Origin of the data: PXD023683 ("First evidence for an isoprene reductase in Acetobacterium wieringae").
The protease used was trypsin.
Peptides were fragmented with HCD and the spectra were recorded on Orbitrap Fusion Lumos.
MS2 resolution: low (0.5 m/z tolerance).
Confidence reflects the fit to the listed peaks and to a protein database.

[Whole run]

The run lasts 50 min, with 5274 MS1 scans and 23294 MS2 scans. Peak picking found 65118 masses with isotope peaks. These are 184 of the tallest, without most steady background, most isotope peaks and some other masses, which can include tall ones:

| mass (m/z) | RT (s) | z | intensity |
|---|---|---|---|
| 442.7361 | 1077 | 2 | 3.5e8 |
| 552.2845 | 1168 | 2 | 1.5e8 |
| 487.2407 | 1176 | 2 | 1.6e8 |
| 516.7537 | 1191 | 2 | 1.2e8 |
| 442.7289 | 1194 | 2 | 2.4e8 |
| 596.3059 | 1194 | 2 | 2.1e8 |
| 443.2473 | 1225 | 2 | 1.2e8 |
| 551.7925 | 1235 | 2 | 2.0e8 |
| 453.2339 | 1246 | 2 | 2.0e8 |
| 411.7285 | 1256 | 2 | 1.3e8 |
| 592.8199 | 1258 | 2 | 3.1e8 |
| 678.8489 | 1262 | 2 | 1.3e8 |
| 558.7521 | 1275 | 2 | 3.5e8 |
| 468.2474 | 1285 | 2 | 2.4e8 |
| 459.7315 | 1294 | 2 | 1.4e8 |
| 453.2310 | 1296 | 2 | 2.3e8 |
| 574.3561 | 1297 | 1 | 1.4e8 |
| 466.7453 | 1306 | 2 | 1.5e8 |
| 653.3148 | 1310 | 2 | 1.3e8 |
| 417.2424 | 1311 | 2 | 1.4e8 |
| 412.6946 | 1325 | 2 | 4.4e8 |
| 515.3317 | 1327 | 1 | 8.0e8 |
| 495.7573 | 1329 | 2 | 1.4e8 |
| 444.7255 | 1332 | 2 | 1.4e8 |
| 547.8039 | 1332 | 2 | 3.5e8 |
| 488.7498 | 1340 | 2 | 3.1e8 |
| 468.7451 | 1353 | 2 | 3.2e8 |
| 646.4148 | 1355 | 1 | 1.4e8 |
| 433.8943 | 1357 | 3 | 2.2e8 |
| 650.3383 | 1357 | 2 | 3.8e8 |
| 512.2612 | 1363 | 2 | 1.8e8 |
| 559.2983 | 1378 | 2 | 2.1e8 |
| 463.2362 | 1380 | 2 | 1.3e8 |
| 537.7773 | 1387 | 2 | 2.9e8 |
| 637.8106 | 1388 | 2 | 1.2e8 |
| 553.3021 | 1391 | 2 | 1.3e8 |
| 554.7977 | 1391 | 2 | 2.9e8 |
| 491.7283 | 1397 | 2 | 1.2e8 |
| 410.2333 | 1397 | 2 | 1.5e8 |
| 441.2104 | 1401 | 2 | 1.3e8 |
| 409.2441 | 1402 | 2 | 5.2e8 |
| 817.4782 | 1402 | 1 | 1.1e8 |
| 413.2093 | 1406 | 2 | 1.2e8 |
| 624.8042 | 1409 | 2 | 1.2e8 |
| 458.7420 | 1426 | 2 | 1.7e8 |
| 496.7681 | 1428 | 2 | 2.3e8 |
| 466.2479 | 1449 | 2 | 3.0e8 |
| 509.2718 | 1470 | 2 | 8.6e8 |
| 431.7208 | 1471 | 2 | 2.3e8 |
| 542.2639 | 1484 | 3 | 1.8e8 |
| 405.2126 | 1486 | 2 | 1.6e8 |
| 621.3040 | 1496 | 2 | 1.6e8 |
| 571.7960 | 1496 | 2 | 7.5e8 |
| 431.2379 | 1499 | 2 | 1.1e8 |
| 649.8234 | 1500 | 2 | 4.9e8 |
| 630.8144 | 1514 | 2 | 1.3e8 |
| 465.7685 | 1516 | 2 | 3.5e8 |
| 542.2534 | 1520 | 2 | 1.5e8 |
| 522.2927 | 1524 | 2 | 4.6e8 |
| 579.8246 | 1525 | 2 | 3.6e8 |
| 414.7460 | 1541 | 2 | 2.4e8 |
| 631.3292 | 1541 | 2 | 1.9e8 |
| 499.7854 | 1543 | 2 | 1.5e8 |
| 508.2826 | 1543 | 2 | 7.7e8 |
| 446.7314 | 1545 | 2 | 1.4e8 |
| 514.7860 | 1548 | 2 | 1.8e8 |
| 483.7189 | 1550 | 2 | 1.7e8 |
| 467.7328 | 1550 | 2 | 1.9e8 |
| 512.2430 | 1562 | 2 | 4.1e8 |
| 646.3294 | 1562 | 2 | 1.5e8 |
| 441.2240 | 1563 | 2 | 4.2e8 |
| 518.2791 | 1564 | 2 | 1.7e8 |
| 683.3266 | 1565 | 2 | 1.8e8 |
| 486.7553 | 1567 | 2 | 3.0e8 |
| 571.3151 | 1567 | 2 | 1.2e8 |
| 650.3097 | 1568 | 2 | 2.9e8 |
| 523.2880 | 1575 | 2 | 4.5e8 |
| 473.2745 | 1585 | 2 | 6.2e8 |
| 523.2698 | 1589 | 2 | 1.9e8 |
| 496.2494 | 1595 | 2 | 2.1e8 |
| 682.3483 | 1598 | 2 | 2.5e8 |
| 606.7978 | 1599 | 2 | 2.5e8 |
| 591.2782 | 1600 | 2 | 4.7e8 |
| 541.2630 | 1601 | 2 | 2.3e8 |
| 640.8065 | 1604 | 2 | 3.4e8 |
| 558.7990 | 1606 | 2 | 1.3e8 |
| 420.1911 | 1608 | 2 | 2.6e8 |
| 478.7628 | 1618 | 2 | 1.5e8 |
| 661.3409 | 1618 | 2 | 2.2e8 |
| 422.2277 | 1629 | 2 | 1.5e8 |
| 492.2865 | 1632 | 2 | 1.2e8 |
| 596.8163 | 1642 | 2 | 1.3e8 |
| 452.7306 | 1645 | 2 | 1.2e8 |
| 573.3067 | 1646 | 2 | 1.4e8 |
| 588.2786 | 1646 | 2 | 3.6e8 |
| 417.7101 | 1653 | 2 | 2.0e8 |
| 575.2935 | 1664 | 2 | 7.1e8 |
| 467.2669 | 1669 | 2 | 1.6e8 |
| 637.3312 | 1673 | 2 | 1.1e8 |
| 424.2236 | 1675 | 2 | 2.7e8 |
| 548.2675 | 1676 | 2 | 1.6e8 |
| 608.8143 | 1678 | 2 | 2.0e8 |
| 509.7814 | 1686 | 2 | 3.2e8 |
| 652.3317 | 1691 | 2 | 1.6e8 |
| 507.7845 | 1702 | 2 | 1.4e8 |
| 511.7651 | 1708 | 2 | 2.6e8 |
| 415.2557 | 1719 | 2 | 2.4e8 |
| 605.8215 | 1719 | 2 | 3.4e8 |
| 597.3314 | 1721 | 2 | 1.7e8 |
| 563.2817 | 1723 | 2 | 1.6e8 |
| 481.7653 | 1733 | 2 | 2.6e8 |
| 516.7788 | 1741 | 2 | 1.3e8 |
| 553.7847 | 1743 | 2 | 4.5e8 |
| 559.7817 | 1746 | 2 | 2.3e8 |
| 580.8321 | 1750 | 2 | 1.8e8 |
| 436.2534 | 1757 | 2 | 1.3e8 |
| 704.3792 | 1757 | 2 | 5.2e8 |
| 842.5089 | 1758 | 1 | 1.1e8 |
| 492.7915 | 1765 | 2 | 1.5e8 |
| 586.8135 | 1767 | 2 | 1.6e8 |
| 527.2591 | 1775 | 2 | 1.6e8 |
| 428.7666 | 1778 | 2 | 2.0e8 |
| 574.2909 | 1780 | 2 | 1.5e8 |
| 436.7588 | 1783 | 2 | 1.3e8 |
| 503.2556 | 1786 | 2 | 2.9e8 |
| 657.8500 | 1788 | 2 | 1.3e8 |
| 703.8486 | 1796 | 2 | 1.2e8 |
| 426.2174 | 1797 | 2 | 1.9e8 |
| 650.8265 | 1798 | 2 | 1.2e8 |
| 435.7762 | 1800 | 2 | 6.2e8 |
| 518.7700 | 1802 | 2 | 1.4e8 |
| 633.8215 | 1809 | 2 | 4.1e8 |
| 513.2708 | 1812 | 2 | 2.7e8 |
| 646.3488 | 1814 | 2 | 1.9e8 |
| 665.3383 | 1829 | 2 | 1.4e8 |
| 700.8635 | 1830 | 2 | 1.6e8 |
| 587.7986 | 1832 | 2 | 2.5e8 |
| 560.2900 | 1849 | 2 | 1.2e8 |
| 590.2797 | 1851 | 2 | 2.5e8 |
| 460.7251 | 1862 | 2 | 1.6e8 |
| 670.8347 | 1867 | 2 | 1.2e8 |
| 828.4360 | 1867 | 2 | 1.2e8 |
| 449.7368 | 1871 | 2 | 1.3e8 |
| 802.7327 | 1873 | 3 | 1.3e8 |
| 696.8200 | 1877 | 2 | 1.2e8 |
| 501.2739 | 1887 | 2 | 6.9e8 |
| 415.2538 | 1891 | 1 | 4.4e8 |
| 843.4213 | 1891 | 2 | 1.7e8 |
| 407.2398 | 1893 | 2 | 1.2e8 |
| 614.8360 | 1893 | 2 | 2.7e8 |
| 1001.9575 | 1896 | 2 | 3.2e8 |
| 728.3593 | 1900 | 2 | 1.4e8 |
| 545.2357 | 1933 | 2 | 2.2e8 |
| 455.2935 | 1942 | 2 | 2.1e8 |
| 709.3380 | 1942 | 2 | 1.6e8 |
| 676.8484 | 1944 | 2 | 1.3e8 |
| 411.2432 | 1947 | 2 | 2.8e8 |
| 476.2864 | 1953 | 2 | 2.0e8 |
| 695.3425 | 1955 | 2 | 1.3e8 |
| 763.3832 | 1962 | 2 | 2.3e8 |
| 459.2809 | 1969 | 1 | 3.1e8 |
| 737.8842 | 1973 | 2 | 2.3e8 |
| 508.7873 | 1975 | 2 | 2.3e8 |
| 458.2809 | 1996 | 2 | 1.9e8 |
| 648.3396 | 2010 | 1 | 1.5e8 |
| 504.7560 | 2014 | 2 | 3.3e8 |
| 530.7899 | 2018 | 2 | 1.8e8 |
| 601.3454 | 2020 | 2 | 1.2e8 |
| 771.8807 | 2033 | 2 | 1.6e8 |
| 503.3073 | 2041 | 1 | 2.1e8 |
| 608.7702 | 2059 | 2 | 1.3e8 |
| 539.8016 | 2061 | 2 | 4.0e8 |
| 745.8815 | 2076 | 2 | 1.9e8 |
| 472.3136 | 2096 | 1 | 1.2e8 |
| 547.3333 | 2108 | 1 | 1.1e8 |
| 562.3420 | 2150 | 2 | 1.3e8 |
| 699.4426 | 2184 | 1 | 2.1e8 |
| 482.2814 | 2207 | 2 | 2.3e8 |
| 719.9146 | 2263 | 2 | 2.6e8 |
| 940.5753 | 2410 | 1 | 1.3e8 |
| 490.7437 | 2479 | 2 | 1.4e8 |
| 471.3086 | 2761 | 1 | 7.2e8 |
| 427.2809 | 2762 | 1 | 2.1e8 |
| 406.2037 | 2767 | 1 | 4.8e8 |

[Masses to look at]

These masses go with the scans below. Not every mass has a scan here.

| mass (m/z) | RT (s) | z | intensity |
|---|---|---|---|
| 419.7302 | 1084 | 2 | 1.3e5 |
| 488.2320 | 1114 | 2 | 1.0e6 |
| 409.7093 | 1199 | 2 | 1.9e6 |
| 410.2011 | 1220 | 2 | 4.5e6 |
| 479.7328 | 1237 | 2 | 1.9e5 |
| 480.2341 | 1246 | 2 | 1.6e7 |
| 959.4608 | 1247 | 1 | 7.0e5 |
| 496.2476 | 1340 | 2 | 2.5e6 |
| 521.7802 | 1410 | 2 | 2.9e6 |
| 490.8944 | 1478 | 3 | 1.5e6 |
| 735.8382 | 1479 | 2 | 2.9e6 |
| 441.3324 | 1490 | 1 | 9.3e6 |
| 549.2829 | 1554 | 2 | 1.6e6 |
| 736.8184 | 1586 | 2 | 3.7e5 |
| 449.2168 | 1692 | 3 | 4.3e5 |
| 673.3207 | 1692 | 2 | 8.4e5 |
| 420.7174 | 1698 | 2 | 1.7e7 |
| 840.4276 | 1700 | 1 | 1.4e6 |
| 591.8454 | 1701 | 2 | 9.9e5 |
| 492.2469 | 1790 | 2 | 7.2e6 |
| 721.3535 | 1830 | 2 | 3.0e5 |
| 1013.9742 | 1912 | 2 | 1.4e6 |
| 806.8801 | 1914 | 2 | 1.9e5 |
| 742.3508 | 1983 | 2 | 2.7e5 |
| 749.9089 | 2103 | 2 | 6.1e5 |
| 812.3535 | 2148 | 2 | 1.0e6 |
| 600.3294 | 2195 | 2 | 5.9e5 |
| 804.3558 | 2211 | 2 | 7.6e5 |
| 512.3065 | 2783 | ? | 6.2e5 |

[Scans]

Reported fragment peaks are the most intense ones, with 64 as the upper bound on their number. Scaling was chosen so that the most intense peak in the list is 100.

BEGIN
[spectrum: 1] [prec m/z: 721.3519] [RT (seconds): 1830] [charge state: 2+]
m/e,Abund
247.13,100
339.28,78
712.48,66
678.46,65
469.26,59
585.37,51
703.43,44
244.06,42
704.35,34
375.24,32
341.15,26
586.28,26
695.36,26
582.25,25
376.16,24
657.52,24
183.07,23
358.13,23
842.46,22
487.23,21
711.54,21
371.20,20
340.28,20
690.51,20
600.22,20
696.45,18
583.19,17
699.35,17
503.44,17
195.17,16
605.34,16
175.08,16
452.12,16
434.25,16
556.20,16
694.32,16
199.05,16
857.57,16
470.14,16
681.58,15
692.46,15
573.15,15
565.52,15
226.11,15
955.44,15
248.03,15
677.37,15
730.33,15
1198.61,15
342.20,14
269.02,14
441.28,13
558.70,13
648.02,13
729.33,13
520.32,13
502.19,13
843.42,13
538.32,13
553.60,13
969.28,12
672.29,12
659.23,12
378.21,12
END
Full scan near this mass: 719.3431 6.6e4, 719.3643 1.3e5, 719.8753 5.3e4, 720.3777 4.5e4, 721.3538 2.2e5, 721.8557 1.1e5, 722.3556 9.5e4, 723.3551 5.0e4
Labelled peaks: 247.13 [y2 +PM] | 375.24 [y3 +K] | 585.37 [y5 +PI] | 842.46 [y7 +EQ] | 955.44 [y8 +I] | 1198.61 [y10 +DQ] | 244.06 [b2 +EN] | 487.23 [b4 +DQ] | 600.22 [b5 +I] | 729.33 [b6 +E] | 226.11 [b2-H2O] | 341.15 [b3-H2O] | 582.25 [b5-H2O] | 469.26 [b4-H2O or y8-H2O²⁺] | 712.48 [precursor-H2O²⁺] | 586.28 [y5 M+1] | 843.42 [y7 M+1]
Proposed peptide: ENDQIEQPIKPM
Assignment confidence: 99%
Close rivals: nothing close

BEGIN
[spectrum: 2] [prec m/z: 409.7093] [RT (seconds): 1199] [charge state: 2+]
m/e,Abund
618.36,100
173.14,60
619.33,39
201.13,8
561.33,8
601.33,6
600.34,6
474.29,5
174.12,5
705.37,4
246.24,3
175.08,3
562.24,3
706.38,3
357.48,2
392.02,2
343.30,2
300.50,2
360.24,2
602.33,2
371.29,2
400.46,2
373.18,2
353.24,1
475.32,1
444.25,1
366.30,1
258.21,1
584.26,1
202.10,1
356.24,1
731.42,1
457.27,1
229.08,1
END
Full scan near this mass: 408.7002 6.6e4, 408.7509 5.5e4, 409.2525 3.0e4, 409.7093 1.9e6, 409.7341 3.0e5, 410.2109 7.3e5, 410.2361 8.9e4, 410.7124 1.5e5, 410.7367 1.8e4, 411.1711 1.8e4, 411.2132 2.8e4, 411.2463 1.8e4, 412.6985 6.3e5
Labelled peaks: 246.24 [y2 +AR] | 474.29 [y4 +NN] | 561.33 [y5 +S] | 618.36 [y6 +G] | 201.13 [b2 +SL] | 600.34 [y6-H2O] | 601.33 [y6-NH3] | 173.14 [a2] | 475.32 [y4 M+1] | 562.24 [y5 M+1] | 602.33 [y6-NH3 M+1] | 619.33 [y6 M+1]
Proposed peptide: SLGSNNAR
Assignment confidence: 99%
Close rivals: nothing close

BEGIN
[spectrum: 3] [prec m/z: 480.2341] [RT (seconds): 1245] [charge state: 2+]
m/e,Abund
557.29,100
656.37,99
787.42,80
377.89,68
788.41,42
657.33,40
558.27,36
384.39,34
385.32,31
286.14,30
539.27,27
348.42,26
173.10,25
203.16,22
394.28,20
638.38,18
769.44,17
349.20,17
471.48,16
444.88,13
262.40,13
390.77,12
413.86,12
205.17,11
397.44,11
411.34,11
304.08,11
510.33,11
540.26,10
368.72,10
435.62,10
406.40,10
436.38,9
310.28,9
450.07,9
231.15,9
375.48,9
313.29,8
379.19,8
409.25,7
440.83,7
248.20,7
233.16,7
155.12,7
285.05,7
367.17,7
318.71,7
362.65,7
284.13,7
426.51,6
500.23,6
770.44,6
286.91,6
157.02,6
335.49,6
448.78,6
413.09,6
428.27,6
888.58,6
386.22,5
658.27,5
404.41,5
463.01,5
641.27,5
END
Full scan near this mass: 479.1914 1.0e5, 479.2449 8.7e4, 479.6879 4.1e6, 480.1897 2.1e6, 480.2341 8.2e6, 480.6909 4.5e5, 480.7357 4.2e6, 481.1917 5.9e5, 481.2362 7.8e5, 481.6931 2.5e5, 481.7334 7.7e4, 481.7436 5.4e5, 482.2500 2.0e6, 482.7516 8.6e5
Labelled peaks: 248.20 [y2 +TK] | 500.23 [y4 +DH] | 557.29 [y5 +G] | 656.37 [y6 +V] | 787.42 [y7 +M] | 394.28 [y7²⁺] | 888.58 [y8 +T] | 444.88 [y8²⁺] | 173.10 [b2 +AT] | 304.08 [b3 +M] | 231.15 [y2-NH3] | 367.17 [y3-H2O] | 539.27 [y5-H2O] | 638.38 [y6-H2O] | 769.44 [y7-H2O] | 155.12 [b2-H2O] | 286.14 [b3-H2O] | 471.48 [precursor-H2O²⁺] | 558.27 [y5 M+1] | 657.33 [y6 M+1] | 788.41 [y7 M+1]
Proposed peptide: ATMVGDHTK
Assignment confidence: 99%
Close rivals: nothing close

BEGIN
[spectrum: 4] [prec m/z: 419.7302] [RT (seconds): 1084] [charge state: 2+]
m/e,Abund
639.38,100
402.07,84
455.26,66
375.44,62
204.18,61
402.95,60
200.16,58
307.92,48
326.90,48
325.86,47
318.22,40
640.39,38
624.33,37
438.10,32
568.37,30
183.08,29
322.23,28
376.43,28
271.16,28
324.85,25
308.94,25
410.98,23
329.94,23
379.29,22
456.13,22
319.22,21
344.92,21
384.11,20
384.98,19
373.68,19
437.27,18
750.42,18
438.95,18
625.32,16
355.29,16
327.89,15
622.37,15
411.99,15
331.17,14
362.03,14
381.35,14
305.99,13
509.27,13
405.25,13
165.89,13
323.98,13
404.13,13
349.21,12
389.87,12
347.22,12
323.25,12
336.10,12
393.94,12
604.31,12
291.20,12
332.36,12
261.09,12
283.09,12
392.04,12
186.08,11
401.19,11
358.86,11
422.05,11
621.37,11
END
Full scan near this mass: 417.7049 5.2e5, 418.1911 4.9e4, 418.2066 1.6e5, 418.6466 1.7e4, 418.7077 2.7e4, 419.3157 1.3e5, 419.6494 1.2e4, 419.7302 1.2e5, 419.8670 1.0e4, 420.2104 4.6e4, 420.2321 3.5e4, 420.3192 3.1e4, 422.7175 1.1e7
Labelled peaks: 261.09 [y2 +NK] | 318.22 [y3 +G] | 455.26 [y4 +H] | 568.37 [y5 +I] | 639.38 [y6 +A] | 200.16 [b2 +AQ] | 271.16 [b3 +A] | 622.37 [y6-NH3] | 750.42 [y7-NH3] | 183.08 [b2-NH3] | 410.98 [precursor-H2O²⁺] | 456.13 [y4 M+1] | 640.39 [y6 M+1]
Proposed peptide: AQAIHGNK
Assignment confidence: 98%
Close rivals: nothing close

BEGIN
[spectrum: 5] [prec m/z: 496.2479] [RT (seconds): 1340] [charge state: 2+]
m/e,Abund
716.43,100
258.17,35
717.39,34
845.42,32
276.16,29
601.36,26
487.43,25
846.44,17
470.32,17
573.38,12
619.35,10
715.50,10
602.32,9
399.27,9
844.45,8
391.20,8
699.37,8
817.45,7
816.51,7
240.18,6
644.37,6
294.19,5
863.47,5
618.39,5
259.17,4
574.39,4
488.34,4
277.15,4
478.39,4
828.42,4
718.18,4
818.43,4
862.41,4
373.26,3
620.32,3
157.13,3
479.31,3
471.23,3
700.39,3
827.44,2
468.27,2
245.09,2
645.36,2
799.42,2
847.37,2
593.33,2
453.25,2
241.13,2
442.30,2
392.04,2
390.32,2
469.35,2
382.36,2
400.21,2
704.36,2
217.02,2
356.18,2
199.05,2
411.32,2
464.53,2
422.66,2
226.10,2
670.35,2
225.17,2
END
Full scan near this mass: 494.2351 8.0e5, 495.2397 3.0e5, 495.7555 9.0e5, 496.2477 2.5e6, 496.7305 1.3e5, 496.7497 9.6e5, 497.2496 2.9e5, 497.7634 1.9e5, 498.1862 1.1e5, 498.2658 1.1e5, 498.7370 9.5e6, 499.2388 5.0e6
Labelled peaks: 276.16 [y2 +EK] | 391.20 [y3 +N[Deamidated]] | 593.33 [y5 +AM] | 399.27 [b3 +RIE] | 470.32 [b4 +A] | 601.36 [b5 +M] | 716.43 [b6 +N[Deamidated]] | 845.42 [b7 +E] | 258.17 [y2-H2O] | 373.26 [y3-H2O] | 699.37 [b6-NH3] | 827.44 [b7-H2O] | 828.42 [b7-NH3] | 573.38 [a5] | 487.43 [precursor-H2O²⁺] | 392.04 [y3 M+1] | 400.21 [b3 M+1] | 471.23 [b4 M+1] | 602.32 [b5 M+1] | 700.39 [b6-NH3 M+1] | 717.39 [b6 M+1] | 846.44 [b7 M+1]
Proposed peptide: RIEAMN[Deamidated]EK
Assignment confidence: 99%
Close rivals: nothing close

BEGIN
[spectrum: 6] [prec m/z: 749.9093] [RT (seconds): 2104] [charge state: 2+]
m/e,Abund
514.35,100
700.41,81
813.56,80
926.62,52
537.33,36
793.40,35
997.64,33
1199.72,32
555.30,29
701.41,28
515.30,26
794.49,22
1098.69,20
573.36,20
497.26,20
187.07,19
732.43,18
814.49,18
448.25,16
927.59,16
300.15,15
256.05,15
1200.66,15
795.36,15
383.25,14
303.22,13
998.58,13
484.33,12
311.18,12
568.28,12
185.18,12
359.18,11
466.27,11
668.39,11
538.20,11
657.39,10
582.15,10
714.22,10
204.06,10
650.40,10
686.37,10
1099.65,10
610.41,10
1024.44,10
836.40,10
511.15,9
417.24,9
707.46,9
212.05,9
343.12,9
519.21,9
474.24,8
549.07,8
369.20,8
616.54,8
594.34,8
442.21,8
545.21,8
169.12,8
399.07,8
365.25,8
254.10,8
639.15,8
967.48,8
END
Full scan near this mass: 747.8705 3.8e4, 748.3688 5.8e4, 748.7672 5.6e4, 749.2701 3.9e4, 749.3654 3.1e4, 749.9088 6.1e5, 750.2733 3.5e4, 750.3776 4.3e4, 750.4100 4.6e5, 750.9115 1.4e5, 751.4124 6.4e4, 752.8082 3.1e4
Labelled peaks: 204.06 [y2 +GK] | 303.22 [y3 +V] | 417.24 [y4 +N] | 514.35 [y5 +P] | 700.41 [y7 +GE] | 813.56 [y8 +L] | 926.62 [y9 +I] | 997.64 [y10 +A] | 1098.69 [y11 +T] | 1199.72 [y12 +T] | 187.07 [b2 +EG] | 300.15 [b3 +I] | 573.36 [b6 +TTA] | 686.37 [b7 +I] | 169.12 [b2-H2O] | 383.25 [b4-H2O] | 484.33 [b5-H2O] | 555.30 [b6-H2O] | 668.39 [b7-H2O] | 967.48 [b10-H2O] | 474.24 [a5] | 545.21 [a6] | 515.30 [y5 M+1] | 701.41 [y7 M+1] | 814.49 [y8 M+1] | 927.59 [y9 M+1] | 998.58 [y10 M+1] | 1099.65 [y11 M+1] | 1200.66 [y12 M+1]
Proposed peptide: EGITTAILGEPNVGK
Assignment confidence: 99%
Close rivals: nothing close

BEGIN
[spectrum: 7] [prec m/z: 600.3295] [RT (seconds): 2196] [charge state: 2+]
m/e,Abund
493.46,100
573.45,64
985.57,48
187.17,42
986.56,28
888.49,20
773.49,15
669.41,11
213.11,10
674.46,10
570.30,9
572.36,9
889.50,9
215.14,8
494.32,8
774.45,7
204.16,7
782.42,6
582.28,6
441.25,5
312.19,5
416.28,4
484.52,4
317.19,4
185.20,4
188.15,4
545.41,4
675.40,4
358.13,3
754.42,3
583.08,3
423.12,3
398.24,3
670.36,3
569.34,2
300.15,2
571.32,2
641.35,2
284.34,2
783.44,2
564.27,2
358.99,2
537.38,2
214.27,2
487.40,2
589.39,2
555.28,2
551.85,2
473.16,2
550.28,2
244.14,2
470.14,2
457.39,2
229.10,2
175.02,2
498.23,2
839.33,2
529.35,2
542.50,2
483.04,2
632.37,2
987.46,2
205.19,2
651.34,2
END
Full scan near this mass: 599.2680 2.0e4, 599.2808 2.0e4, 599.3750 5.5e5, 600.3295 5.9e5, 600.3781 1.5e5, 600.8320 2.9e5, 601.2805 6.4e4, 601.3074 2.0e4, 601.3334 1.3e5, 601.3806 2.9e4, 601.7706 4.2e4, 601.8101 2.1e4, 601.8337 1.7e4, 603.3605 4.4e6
Labelled peaks: 204.16 [y2 +GK] | 317.19 [y3 +L] | 416.28 [y4 +V] | 545.41 [y5 +E] | 674.46 [y6 +E] | 773.49 [y7 +V] | 888.49 [y8 +D] | 985.57 [y9 +P] | 493.46 [y9²⁺] | 215.14 [b2 +TL] | 312.19 [b3 +P] | 300.15 [y3-NH3] | 398.24 [y4-H2O] | 187.17 [a2] | 284.34 [a3] | 675.40 [y6 M+1] | 774.45 [y7 M+1] | 889.50 [y8 M+1] | 986.56 [y9 M+1]
Proposed peptide: TLPDVEEVLGK
Assignment confidence: 99%
Close rivals: nothing close

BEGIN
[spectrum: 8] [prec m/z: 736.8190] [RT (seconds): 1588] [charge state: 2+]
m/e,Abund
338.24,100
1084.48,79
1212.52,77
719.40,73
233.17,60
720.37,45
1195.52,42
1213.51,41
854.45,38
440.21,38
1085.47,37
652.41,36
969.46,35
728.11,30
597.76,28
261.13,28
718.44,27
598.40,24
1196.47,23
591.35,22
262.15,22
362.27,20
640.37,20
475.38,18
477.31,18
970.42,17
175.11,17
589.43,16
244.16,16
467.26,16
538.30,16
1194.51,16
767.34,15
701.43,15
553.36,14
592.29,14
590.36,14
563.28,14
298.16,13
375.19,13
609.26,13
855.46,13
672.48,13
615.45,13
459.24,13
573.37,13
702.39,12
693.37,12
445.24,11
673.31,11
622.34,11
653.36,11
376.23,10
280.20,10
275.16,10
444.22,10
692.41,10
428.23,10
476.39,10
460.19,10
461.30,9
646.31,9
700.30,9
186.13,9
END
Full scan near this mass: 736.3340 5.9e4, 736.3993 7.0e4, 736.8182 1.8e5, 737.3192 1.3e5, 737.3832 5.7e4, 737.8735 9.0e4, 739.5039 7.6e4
Labelled peaks: 175.11 [y1 +R] | 338.24 [y2 +Y] | 467.26 [y3 +E] | 538.30 [y4 +A] | 652.41 [y5 +N] | 767.34 [y6 +D] | 854.45 [y7 +S] | 969.46 [y8 +D] | 1084.48 [y9 +D] | 1212.52 [y10 +Q] | 261.13 [b2 +FI] | 1194.51 [y10-H2O] | 1195.52 [y10-NH3] | 233.17 [a2] | 591.35 [a5] | 728.11 [precursor-H2O²⁺] | 653.36 [y5 M+1] | 855.46 [y7 M+1] | 970.42 [y8 M+1] | 1085.47 [y9 M+1] | 1196.47 [y10-NH3 M+1] | 1213.51 [y10 M+1]
Proposed peptide: FIQDDSDNAEYR
Assignment confidence: 99%
Close rivals: nothing close

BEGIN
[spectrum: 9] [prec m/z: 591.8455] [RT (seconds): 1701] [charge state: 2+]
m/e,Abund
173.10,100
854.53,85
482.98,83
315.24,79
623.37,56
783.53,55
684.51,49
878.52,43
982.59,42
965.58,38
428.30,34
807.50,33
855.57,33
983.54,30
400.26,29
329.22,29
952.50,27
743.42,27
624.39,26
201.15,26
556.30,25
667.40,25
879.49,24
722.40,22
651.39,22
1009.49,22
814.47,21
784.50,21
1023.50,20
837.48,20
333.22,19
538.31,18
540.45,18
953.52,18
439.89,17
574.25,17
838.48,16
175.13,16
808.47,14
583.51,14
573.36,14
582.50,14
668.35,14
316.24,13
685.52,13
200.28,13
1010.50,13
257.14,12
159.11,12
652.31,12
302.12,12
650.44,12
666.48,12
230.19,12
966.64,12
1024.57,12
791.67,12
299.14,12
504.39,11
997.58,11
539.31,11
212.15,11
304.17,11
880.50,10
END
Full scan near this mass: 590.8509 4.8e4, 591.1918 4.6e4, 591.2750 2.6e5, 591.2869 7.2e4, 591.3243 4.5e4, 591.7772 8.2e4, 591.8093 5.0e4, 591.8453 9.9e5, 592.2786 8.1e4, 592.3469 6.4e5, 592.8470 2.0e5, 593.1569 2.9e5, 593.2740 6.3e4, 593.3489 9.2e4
Labelled peaks: 315.24 [y3 +PAK] | 428.30 [y4 +L] | 556.30 [y5 +Q] | 684.51 [y6 +Q] | 783.53 [y7 +V] | 854.53 [y8 +A] | 982.59 [y9 +Q] | 201.15 [b2 +SI] | 329.22 [b3 +Q] | 400.26 [b4 +A] | 965.58 [b9] | 667.40 [y6-NH3] | 837.48 [y8-NH3] | 173.10 [a2] | 668.35 [y6-NH3 M+1] | 685.52 [y6 M+1] | 784.50 [y7 M+1] | 855.57 [y8 M+1] | 966.64 [b9 M+1] | 983.54 [y9 M+1]
Proposed peptide: SIQAVQQLPAK
Assignment confidence: 99%
Close rivals: nothing close

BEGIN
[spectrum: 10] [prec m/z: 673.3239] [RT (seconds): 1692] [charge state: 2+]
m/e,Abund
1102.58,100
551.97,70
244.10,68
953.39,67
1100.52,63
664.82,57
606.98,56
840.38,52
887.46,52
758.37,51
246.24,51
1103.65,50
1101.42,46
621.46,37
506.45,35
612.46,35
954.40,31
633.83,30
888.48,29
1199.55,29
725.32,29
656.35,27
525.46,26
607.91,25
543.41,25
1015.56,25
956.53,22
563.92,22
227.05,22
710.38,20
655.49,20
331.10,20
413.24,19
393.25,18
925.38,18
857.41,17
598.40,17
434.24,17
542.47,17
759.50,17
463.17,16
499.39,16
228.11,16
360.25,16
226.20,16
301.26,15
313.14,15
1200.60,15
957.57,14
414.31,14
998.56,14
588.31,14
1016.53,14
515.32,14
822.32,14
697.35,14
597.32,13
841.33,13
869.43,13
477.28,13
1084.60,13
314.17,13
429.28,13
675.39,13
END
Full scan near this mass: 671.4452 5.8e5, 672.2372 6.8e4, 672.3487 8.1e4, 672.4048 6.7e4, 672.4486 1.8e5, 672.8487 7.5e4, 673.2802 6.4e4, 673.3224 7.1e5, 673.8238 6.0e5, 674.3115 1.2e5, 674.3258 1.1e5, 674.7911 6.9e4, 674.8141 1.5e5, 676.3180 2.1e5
Labelled peaks: 246.24 [y2 +VK] | 393.25 [y3 +F] | 506.45 [y4 +I] | 621.46 [y5 +D] | 758.37 [y6 +H] | 887.46 [y7 +E] | 1015.56 [y8 +Q] | 1102.58 [y9 +S] | 551.97 [y9²⁺] | 244.10 [b2 +DQ] | 331.10 [b3 +S] | 588.31 [b5 +QE] | 725.32 [b6 +H] | 840.38 [b7 +D] | 953.39 [b8 +I] | 1100.52 [b9 +F] | 1199.55 [b10 +V] | 998.56 [y8-NH3] | 1084.60 [y9-H2O] | 226.20 [b2-H2O] | 227.05 [b2-NH3] | 313.14 [b3-H2O] | 822.32 [b7-H2O] | 697.35 [a6] | 925.38 [a8] | 759.50 [y6 M+1] | 841.33 [b7 M+1] | 888.48 [y7 M+1] | 954.40 [b8 M+1] | 1016.53 [y8 M+1] | 1101.42 [b9 M+1] | 1103.65 [y9 M+1] | 1200.60 [b10 M+1]
Proposed peptide: DQSQEHDIFVK
Assignment confidence: 99%
Close rivals: nothing close

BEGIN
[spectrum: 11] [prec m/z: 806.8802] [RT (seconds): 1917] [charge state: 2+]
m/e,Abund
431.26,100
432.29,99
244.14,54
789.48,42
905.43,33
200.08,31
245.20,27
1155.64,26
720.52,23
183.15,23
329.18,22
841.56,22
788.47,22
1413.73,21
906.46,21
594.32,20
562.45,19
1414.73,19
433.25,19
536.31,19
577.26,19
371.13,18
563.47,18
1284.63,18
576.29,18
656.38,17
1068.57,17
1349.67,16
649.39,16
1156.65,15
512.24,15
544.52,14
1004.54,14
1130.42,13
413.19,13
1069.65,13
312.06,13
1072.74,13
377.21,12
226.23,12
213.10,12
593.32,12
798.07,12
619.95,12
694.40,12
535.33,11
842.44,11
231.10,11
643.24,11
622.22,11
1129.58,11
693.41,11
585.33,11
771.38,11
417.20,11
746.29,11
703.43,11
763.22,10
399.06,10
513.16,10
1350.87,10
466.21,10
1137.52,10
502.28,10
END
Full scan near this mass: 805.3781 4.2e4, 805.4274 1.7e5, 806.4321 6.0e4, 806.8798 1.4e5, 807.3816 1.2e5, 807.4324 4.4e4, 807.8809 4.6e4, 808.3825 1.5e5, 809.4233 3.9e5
Labelled peaks: 536.31 [y4] | 649.39 [y5 +L] | 720.52 [y6 +A] | 905.43 [y8 +GQ] | 1068.57 [y9 +Y] | 1155.64 [y10 +S] | 1284.63 [y11 +E] | 1413.73 [y12 +E] | 771.38 [y13²⁺ +Q] | 200.08 [b2 +AQ] | 329.18 [b3 +E] | 703.43 [y6-NH3] | 183.15 [b2-NH3] | 312.06 [b3-NH3] | 798.07 [precursor-H2O²⁺] | 906.46 [y8 M+1] | 1069.65 [y9 M+1] | 1156.65 [y10 M+1] | 1414.73 [y12 M+1]
Proposed peptide: AQEESYGQALM[Oxidation]EIK
Assignment confidence: 99%
Close rivals: nothing close

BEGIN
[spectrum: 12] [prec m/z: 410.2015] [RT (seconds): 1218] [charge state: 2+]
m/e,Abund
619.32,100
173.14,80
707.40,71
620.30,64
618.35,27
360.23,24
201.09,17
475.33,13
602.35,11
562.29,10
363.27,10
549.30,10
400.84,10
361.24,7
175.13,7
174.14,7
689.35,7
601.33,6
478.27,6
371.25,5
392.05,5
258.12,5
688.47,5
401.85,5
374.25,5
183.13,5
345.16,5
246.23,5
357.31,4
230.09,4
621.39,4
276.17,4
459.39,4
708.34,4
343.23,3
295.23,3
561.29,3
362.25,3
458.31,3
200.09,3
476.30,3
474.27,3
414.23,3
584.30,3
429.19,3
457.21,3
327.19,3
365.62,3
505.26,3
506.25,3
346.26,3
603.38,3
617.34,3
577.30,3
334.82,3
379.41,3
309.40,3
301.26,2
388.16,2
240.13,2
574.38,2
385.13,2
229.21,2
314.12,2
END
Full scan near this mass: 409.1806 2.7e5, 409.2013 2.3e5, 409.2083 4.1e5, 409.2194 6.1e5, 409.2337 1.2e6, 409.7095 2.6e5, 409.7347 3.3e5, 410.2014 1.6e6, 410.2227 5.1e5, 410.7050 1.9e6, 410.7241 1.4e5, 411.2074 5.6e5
Labelled peaks: 175.13 [y1 +R] | 246.23 [y2 +A] | 360.23 [y3 +N] | 475.33 [y4 +N[Deamidated]] | 562.29 [y5 +S] | 619.32 [y6 +G] | 201.09 [b2 +SL] | 258.12 [b3 +G] | 345.16 [b4 +S] | 343.23 [y3-NH3] | 601.33 [y6-H2O] | 602.35 [y6-NH3] | 183.13 [b2-H2O] | 240.13 [b3-H2O] | 327.19 [b4-H2O] | 173.14 [a2] | 361.24 [y3 M+1] | 476.30 [y4 M+1] | 603.38 [y6-NH3 M+1]
Proposed peptide: SLGSN[Deamidated]NAR
Assignment confidence: 70%
Close rivals: SLGSNN[Deamidated]AR (confidence 30%)
Same sequence; the site is what is uncertain.

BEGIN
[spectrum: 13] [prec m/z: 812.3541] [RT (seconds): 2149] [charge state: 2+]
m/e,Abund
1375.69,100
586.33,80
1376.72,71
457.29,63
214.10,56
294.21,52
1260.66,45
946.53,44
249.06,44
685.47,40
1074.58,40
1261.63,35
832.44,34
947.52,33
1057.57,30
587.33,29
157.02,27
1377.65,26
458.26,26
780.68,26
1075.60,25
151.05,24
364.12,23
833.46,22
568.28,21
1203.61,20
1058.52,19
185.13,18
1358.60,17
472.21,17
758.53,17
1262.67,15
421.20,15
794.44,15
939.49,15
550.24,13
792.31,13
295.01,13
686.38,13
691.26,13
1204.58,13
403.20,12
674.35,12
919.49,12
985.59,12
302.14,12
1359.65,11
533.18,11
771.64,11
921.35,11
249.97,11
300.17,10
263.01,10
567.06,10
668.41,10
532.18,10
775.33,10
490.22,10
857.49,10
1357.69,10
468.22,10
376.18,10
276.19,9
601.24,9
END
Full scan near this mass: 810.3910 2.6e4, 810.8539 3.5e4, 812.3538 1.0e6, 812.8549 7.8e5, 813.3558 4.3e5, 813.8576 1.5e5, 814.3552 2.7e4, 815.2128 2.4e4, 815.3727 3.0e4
Labelled peaks: 294.21 [y2 +FK] | 457.29 [y3 +Y] | 586.33 [y4 +E] | 685.47 [y5 +V] | 832.44 [y6 +F] | 946.53 [y7 +N] | 1074.58 [y8 +Q] | 1203.61 [y9 +E] | 1260.66 [y10 +G] | 1375.69 [y11 +D] | 249.06 [b2 +TM[Oxidation]] | 364.12 [b3 +D] | 421.20 [b4 +G] | 550.24 [b5 +E] | 792.31 [b7 +QN] | 939.49 [b8 +F] | 276.19 [y2-H2O] | 568.28 [y4-H2O] | 668.41 [y5-NH3] | 1057.57 [y8-NH3] | 1357.69 [y11-H2O] | 1358.60 [y11-NH3] | 403.20 [b4-H2O] | 532.18 [b5-H2O] | 775.33 [b7-NH3] | 921.35 [b8-H2O] | 458.26 [y3 M+1] | 587.33 [y4 M+1] | 686.38 [y5 M+1] | 833.46 [y6 M+1] | 947.52 [y7 M+1] | 1058.52 [y8-NH3 M+1] | 1075.60 [y8 M+1] | 1204.58 [y9 M+1] | 1261.63 [y10 M+1] | 1359.65 [y11-NH3 M+1] | 1376.72 [y11 M+1]
Proposed peptide: TM[Oxidation]DGEQNFVEYFK
Assignment confidence: 99%
Close rivals: nothing close

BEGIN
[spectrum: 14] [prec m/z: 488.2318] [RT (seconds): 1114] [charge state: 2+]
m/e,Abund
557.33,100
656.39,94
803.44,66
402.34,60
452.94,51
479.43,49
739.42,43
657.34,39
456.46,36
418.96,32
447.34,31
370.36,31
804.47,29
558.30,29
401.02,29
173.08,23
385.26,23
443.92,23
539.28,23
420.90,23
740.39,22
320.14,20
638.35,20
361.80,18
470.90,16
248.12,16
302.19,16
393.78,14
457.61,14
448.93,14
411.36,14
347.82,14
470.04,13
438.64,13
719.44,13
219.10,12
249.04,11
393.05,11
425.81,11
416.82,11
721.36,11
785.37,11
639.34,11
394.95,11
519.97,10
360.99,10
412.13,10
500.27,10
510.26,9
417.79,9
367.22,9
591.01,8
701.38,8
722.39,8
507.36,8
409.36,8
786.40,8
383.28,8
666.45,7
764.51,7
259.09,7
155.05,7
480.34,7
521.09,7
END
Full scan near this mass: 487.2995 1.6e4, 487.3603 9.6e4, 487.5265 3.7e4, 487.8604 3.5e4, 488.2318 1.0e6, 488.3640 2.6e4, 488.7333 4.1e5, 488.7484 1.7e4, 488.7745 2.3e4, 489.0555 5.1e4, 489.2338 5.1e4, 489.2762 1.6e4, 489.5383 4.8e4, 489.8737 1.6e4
Relative to scan 3, the neutral mass is about 16.00 Da heavier. Shared peaks include scan 3's b2, y2, y4, y5 and y6. Moved by the same mass, divided by the ion's charge: that scan's b3 to 320.14, y7 to 803.44, y7²⁺ to 402.34, y8²⁺ to 452.94.
Labelled peaks: 248.12 [y2 +TK] | 385.26 [y3 +H] | 500.27 [y4 +D] | 557.33 [y5 +G] | 656.39 [y6 +V] | 803.44 [y7 +M[Oxidation]] | 402.34 [y7²⁺] | 452.94 [y8²⁺ +T] | 173.08 [b2 +AT] | 320.14 [b3 +M[Oxidation]] | 367.22 [y3-H2O] | 539.28 [y5-H2O] | 638.35 [y6-H2O] | 785.37 [y7-H2O] | 155.05 [b2-H2O] | 302.19 [b3-H2O] | 479.43 [precursor-H2O²⁺] | 558.30 [y5 M+1] | 657.34 [y6 M+1] | 804.47 [y7 M+1]
Proposed peptide: ATM[Oxidation]VGDHTK
Assignment confidence: 99%
Close rivals: nothing close

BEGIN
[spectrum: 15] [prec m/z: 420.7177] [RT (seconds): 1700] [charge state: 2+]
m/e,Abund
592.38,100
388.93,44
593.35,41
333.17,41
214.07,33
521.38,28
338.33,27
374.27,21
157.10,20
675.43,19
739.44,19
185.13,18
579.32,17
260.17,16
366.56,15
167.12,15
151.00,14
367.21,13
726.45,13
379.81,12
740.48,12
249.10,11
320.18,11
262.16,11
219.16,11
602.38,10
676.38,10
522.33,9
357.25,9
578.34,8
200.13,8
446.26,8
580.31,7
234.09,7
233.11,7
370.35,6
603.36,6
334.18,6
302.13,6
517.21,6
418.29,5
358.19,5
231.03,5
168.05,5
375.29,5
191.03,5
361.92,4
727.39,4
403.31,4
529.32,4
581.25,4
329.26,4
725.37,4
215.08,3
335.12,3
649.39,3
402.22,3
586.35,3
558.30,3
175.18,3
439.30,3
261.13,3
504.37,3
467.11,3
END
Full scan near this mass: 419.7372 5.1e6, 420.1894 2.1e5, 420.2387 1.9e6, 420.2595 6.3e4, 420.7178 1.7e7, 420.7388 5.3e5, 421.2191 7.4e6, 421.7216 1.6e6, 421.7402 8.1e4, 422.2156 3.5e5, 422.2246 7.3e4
Labelled peaks: 260.17 [y2 +IK] | 374.27 [y3 +N] | 521.38 [y4 +F] | 592.38 [y5 +A] | 739.44 [y6 +M[Oxidation]] | 249.10 [b2 +TM[Oxidation]] | 320.18 [b3 +A] | 357.25 [y3-NH3] | 504.37 [y4-NH3] | 231.03 [b2-H2O] | 302.13 [b3-H2O] | 375.29 [y3 M+1] | 522.33 [y4 M+1] | 593.35 [y5 M+1]
Proposed peptide: TM[Oxidation]AFNIK
Assignment confidence: 98%
Close rivals: nothing close

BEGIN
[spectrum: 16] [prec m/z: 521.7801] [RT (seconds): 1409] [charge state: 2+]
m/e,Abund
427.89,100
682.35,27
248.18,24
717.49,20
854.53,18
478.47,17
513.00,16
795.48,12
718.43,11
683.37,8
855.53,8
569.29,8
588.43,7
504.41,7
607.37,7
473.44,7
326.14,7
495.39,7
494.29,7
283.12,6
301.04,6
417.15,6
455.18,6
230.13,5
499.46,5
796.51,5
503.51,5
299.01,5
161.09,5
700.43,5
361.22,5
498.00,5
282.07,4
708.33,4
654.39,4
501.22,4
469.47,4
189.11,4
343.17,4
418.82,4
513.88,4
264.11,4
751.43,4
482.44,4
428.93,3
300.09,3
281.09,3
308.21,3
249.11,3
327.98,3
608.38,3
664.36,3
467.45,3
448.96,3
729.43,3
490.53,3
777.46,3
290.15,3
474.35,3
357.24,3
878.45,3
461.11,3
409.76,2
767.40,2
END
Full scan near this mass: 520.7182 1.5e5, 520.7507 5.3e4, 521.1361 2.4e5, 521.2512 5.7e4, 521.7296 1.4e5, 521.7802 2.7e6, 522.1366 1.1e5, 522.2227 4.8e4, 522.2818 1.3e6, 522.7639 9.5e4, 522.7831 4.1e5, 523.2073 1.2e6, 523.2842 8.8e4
Labelled peaks: 248.18 [y2 +TK] | 361.22 [y3 +I] | 588.43 [y5 +NL] | 717.49 [y6 +E] | 854.53 [y7 +H] | 427.89 [y7²⁺] | 478.47 [y8²⁺ +T] | 189.11 [b2 +ST] | 326.14 [b3 +H] | 455.18 [b4 +E] | 569.29 [b5 +N] | 682.35 [b6 +L] | 795.48 [b7 +I] | 700.43 [y6-NH3] | 308.21 [b3-H2O] | 664.36 [b6-H2O] | 777.46 [b7-H2O] | 878.45 [b8-H2O] | 161.09 [a2] | 654.39 [a6] | 767.40 [a7] | 513.00 [precursor-H2O²⁺] | 683.37 [b6 M+1] | 718.43 [y6 M+1] | 796.51 [b7 M+1] | 855.53 [y7 M+1]
Proposed peptide: STHENLITK
Assignment confidence: 99%
Close rivals: nothing close

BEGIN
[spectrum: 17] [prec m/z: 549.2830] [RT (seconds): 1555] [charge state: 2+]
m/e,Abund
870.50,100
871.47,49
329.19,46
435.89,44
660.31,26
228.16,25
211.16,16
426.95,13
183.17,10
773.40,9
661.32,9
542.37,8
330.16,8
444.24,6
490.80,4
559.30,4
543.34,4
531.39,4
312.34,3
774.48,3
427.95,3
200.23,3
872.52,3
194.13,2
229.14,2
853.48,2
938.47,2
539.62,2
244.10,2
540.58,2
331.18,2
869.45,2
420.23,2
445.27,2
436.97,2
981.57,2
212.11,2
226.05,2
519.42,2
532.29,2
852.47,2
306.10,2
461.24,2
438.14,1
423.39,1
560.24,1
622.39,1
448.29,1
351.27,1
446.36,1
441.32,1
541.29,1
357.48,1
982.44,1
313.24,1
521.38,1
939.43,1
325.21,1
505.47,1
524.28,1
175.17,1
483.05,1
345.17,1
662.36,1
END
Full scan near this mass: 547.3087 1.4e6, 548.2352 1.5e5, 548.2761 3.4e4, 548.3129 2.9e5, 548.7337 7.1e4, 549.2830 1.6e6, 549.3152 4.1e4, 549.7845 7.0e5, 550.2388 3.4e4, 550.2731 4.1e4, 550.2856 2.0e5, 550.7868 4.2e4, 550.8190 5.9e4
Labelled peaks: 329.19 [y3 +PGR] | 444.24 [y4 +D] | 559.30 [y5 +D] | 660.31 [y6 +T] | 773.40 [y7 +L] | 870.50 [y8 +P] | 435.89 [y8²⁺] | 228.16 [b2 +VQ] | 312.34 [y3-NH3] | 853.48 [y8-NH3] | 426.95 [y8-H2O²⁺] | 490.80 [y9-H2O²⁺] | 211.16 [b2-NH3] | 200.23 [a2] | 445.27 [y4 M+1] | 560.24 [y5 M+1] | 661.32 [y6 M+1] | 774.48 [y7 M+1] | 871.47 [y8 M+1]
Proposed peptide: VQPLTDDPGR
Assignment confidence: 99%
Close rivals: nothing close

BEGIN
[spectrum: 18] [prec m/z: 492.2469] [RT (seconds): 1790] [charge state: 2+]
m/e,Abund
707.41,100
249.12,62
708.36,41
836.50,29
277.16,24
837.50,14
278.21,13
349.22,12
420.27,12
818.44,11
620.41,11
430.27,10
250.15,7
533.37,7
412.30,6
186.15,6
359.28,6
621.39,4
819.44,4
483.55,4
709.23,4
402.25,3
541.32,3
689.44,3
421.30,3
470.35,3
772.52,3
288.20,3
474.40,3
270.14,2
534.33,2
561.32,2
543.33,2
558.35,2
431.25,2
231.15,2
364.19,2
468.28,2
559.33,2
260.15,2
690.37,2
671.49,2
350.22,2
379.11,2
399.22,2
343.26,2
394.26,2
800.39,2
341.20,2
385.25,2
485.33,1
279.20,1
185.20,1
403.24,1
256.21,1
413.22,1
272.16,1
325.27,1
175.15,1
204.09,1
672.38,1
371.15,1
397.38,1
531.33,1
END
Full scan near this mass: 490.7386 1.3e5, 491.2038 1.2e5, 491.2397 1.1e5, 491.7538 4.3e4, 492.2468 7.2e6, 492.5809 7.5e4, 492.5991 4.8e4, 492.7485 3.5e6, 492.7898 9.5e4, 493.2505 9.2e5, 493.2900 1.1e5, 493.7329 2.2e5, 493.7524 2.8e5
Labelled peaks: 278.21 [y2 +MK] | 349.22 [y3 +A] | 420.27 [y4 +A] | 533.37 [y5 +L] | 620.41 [y6 +S] | 707.41 [y7 +S] | 836.50 [y8 +E] | 277.16 [b2 +FE] | 402.25 [y4-H2O] | 689.44 [y7-H2O] | 818.44 [y8-H2O] | 249.12 [a2] | 350.22 [y3 M+1] | 421.30 [y4 M+1] | 534.33 [y5 M+1] | 621.39 [y6 M+1] | 708.36 [y7 M+1]
Proposed peptide: FESSLAAMK
Assignment confidence: 99%
Close rivals: nothing close

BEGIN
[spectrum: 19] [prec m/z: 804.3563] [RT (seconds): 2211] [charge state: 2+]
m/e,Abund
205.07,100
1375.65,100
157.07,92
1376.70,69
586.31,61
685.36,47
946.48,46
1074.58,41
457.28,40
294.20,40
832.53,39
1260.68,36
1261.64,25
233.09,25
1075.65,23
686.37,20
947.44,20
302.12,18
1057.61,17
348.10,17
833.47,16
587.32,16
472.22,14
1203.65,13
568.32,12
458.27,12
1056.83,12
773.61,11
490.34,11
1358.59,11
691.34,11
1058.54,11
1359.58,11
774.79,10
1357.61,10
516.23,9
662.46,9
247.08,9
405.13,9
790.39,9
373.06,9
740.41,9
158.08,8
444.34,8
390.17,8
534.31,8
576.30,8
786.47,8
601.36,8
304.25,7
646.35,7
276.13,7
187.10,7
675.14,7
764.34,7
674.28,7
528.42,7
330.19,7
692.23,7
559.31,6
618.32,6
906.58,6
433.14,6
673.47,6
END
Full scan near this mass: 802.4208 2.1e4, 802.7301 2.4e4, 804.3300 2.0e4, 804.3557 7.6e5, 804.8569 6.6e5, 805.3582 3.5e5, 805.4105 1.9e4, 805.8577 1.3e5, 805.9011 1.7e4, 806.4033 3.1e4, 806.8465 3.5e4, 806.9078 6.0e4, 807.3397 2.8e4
Against scan 13, the neutral mass is about 16.00 Da lighter. Recurring here: that scan's y4, y5, y6, y7, y8, y9, y10 and y11. Moved by the same mass: that scan's b2 to 233.09, b3 to 348.10, b4 to 405.13, b5 to 534.31.
Labelled peaks: 294.20 [y2 +FK] | 457.28 [y3 +Y] | 586.31 [y4 +E] | 685.36 [y5 +V] | 832.53 [y6 +F] | 946.48 [y7 +N] | 1074.58 [y8 +Q] | 1203.65 [y9 +E] | 1260.68 [y10 +G] | 1375.65 [y11 +D] | 233.09 [b2 +TM] | 348.10 [b3 +D] | 405.13 [b4 +G] | 534.31 [b5 +E] | 276.13 [y2-H2O] | 568.32 [y4-H2O] | 1057.61 [y8-NH3] | 1357.61 [y11-H2O] | 1358.59 [y11-NH3] | 330.19 [b3-H2O] | 516.23 [b5-H2O] | 205.07 [a2] | 458.27 [y3 M+1] | 587.32 [y4 M+1] | 686.37 [y5 M+1] | 833.47 [y6 M+1] | 947.44 [y7 M+1] | 1058.54 [y8-NH3 M+1] | 1075.65 [y8 M+1] | 1261.64 [y10 M+1] | 1359.58 [y11-NH3 M+1] | 1376.70 [y11 M+1]
Proposed peptide: TMDGEQNFVEYFK
Assignment confidence: 99%
Close rivals: nothing close

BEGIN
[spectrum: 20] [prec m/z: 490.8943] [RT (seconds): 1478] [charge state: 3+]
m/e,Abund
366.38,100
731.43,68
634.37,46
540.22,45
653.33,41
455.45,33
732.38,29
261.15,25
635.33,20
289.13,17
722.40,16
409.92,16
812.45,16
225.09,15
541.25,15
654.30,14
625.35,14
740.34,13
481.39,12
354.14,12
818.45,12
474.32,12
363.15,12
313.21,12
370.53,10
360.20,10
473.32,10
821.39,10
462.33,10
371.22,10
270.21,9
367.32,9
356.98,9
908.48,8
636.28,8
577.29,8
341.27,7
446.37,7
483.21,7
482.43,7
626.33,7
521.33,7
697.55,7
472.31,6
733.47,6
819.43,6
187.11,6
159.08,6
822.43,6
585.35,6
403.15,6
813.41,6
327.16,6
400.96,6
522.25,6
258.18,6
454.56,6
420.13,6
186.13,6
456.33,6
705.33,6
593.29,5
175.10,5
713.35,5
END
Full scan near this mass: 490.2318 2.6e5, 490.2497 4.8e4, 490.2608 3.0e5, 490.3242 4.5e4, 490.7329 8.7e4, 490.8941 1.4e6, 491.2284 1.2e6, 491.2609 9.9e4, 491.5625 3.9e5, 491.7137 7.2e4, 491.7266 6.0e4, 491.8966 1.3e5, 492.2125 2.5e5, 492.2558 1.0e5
Labelled peaks: 363.15 [y3 +SEK] | 462.33 [y4 +V] | 577.29 [y5 +D] | 289.13 [y5²⁺] | 634.37 [y6 +G] | 731.43 [y7 +P] | 366.38 [y7²⁺] | 818.45 [y8 +S] | 409.92 [y8²⁺] | 225.09 [b2 +SH] | 354.14 [b3 +E] | 483.21 [b4 +E] | 540.22 [b5 +G] | 653.33 [b6 +I] | 327.16 [b6²⁺] | 740.34 [b7 +S] | 370.53 [b7²⁺] | 258.18 [y2-H2O] | 713.35 [y7-H2O] | 625.35 [a6] | 541.25 [b5 M+1] | 654.30 [b6 M+1] | 732.38 [y7 M+1]
Proposed peptide: SHEEGISPGDVSEK
Assignment confidence: 99%
Close rivals: nothing close

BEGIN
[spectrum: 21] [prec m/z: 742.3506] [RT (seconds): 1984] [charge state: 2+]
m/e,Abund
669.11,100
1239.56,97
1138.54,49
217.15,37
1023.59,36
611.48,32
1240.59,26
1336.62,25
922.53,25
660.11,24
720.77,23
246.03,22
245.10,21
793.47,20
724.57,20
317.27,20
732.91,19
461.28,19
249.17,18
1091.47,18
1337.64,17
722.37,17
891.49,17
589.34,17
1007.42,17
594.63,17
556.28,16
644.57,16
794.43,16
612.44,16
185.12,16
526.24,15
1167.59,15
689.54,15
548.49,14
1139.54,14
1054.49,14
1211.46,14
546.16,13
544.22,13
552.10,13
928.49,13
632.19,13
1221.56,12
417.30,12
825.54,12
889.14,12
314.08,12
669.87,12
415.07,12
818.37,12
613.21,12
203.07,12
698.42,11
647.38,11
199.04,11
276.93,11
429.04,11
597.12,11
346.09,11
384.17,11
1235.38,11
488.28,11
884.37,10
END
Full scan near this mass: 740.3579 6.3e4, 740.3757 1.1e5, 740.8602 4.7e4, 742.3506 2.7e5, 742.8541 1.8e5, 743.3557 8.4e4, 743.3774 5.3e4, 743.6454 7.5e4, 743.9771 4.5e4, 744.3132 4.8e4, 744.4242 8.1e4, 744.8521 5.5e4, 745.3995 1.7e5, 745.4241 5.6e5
Labelled peaks: 317.27 [y3 +AVK] | 722.37 [y6 +EFE] | 793.47 [y7 +A] | 922.53 [y8 +E] | 1023.59 [y9 +T] | 1138.54 [y10 +D] | 1239.56 [y11 +T] | 1336.62 [y12 +P] | 669.11 [y12²⁺] | 245.10 [b2 +FP] | 346.09 [b3 +T] | 461.28 [b4 +D] | 891.49 [b8] | 1167.59 [b10 +FE] | 611.48 [y11-H2O²⁺] | 544.22 [b5-H2O] | 217.15 [a2] | 1139.54 [y10 M+1] | 1240.59 [y11 M+1]
Proposed peptide: FPTDTEAEFEAVK
Assignment confidence: 99%
Close rivals: nothing close

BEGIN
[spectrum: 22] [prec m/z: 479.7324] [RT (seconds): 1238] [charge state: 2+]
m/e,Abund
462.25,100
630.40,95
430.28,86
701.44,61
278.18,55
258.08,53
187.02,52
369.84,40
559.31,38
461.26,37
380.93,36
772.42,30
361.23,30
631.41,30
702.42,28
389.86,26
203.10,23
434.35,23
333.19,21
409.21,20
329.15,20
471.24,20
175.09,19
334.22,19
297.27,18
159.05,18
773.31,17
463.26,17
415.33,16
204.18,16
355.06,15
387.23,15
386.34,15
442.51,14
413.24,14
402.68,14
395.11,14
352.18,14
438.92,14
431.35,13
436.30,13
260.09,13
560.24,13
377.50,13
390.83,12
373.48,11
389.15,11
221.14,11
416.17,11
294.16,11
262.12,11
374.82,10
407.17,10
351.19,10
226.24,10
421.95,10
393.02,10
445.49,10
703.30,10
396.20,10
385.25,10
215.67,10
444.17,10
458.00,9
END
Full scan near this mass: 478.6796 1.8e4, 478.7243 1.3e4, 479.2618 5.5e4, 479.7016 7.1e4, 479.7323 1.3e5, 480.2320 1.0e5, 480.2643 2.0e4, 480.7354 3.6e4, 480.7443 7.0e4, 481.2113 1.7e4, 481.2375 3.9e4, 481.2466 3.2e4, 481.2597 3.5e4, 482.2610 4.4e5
Labelled peaks: 175.09 [y1 +R] | 262.12 [y2 +S] | 333.19 [y3 +A] | 430.28 [y4 +P] | 559.31 [y5 +E] | 630.40 [y6 +A] | 701.44 [y7 +A] | 351.19 [y7²⁺] | 772.42 [y8 +A] | 187.02 [b2 +DA] | 258.08 [b3 +A] | 329.15 [b4 +A] | 159.05 [a2] | 413.24 [y4-NH3 or y9-H2O²⁺] | 431.35 [y4 M+1] | 560.24 [y5 M+1] | 631.41 [y6 M+1] | 702.42 [y7 M+1] | 773.31 [y8 M+1]
Proposed peptide: DAAAAEPASR
Assignment confidence: 99%
Close rivals: nothing close

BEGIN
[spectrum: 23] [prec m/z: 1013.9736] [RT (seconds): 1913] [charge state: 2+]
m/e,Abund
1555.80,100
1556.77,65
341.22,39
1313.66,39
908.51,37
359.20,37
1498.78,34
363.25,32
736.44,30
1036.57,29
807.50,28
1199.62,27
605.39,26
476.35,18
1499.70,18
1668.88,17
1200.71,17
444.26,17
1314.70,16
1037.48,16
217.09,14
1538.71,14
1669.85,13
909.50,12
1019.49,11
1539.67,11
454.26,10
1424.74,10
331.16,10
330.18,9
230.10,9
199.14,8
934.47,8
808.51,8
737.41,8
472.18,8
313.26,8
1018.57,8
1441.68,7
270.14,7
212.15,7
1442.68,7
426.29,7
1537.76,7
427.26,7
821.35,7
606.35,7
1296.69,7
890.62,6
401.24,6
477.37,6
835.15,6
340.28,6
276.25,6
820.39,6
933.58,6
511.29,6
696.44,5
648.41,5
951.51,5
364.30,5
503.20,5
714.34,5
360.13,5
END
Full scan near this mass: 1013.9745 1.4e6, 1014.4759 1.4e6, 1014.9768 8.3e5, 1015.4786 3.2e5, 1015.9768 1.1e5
Labelled peaks: 276.25 [y2 +EK] | 363.25 [y3 +S] | 476.35 [y4 +L] | 605.39 [y5 +E] | 736.44 [y6 +M] | 807.50 [y7 +A] | 908.51 [y8 +T] | 1036.57 [y9 +Q] | 1199.62 [y10 +Y] | 1313.66 [y11 +N] | 1441.68 [y12 +Q] | 1498.78 [y13 +G] | 1555.80 [y14 +G] | 1668.88 [y15 +I] | 835.15 [y15²⁺] | 230.10 [b3 +AAS] | 359.20 [b4 +E] | 472.18 [b5 +I] | 714.34 [b8 +GGQ] | 1018.57 [y9-H2O] | 1019.49 [y9-NH3] | 1296.69 [y11-NH3] | 648.41 [y11-H2O²⁺] | 1424.74 [y12-NH3] | 1537.76 [y14-H2O] | 1538.71 [y14-NH3] | 212.15 [b3-H2O] | 341.22 [b4-H2O] | 454.26 [b5-H2O] | 511.29 [b6-H2O] | 696.44 [b8-H2O] | 331.16 [a4] | 444.26 [a5] | 360.13 [b4 M+1] | 364.30 [y3 M+1] | 477.37 [y4 M+1] | 606.35 [y5 M+1] | 737.41 [y6 M+1] | 808.51 [y7 M+1] | 909.50 [y8 M+1] | 1037.48 [y9 M+1] | 1200.71 [y10 M+1] | 1314.70 [y11 M+1] | 1442.68 [y12 M+1] | 1499.70 [y13 M+1] | 1539.67 [y14-NH3 M+1] | 1556.77 [y14 M+1] | 1669.85 [y15 M+1]
Proposed peptide: AASEIGGQNYQTAMELSEK
Assignment confidence: 99%
Close rivals: nothing close

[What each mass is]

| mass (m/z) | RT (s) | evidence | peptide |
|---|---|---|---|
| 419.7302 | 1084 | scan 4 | AQAIHGNK |
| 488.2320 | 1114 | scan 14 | ATM[Oxidation]VGDHTK |
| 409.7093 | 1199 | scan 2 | SLGSNNAR |
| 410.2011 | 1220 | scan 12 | SLGSN[Deamidated]NAR (site uncertain) |
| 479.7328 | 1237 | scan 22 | DAAAAEPASR |
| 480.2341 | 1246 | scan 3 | ATMVGDHTK |
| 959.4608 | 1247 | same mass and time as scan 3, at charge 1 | ATMVGDHTK |
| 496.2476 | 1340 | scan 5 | RIEAMN[Deamidated]EK |
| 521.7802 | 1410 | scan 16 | STHENLITK |
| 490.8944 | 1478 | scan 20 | SHEEGISPGDVSEK |
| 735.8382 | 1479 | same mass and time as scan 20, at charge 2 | SHEEGISPGDVSEK |
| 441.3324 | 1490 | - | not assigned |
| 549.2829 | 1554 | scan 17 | VQPLTDDPGR |
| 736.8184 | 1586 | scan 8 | FIQDDSDNAEYR |
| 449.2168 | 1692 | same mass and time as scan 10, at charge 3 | DQSQEHDIFVK |
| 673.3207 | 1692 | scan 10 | DQSQEHDIFVK |
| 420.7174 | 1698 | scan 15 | TM[Oxidation]AFNIK |
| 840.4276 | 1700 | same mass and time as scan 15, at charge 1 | TM[Oxidation]AFNIK |
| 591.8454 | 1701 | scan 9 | SIQAVQQLPAK |
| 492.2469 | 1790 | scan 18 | FESSLAAMK |
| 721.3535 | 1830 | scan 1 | ENDQIEQPIKPM |
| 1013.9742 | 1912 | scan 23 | AASEIGGQNYQTAMELSEK |
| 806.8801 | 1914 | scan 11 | AQEESYGQALM[Oxidation]EIK |
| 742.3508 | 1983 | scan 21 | FPTDTEAEFEAVK |
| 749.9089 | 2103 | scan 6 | EGITTAILGEPNVGK |
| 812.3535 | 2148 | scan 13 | TM[Oxidation]DGEQNFVEYFK |
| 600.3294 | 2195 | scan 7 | TLPDVEEVLGK |
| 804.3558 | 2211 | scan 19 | TMDGEQNFVEYFK |
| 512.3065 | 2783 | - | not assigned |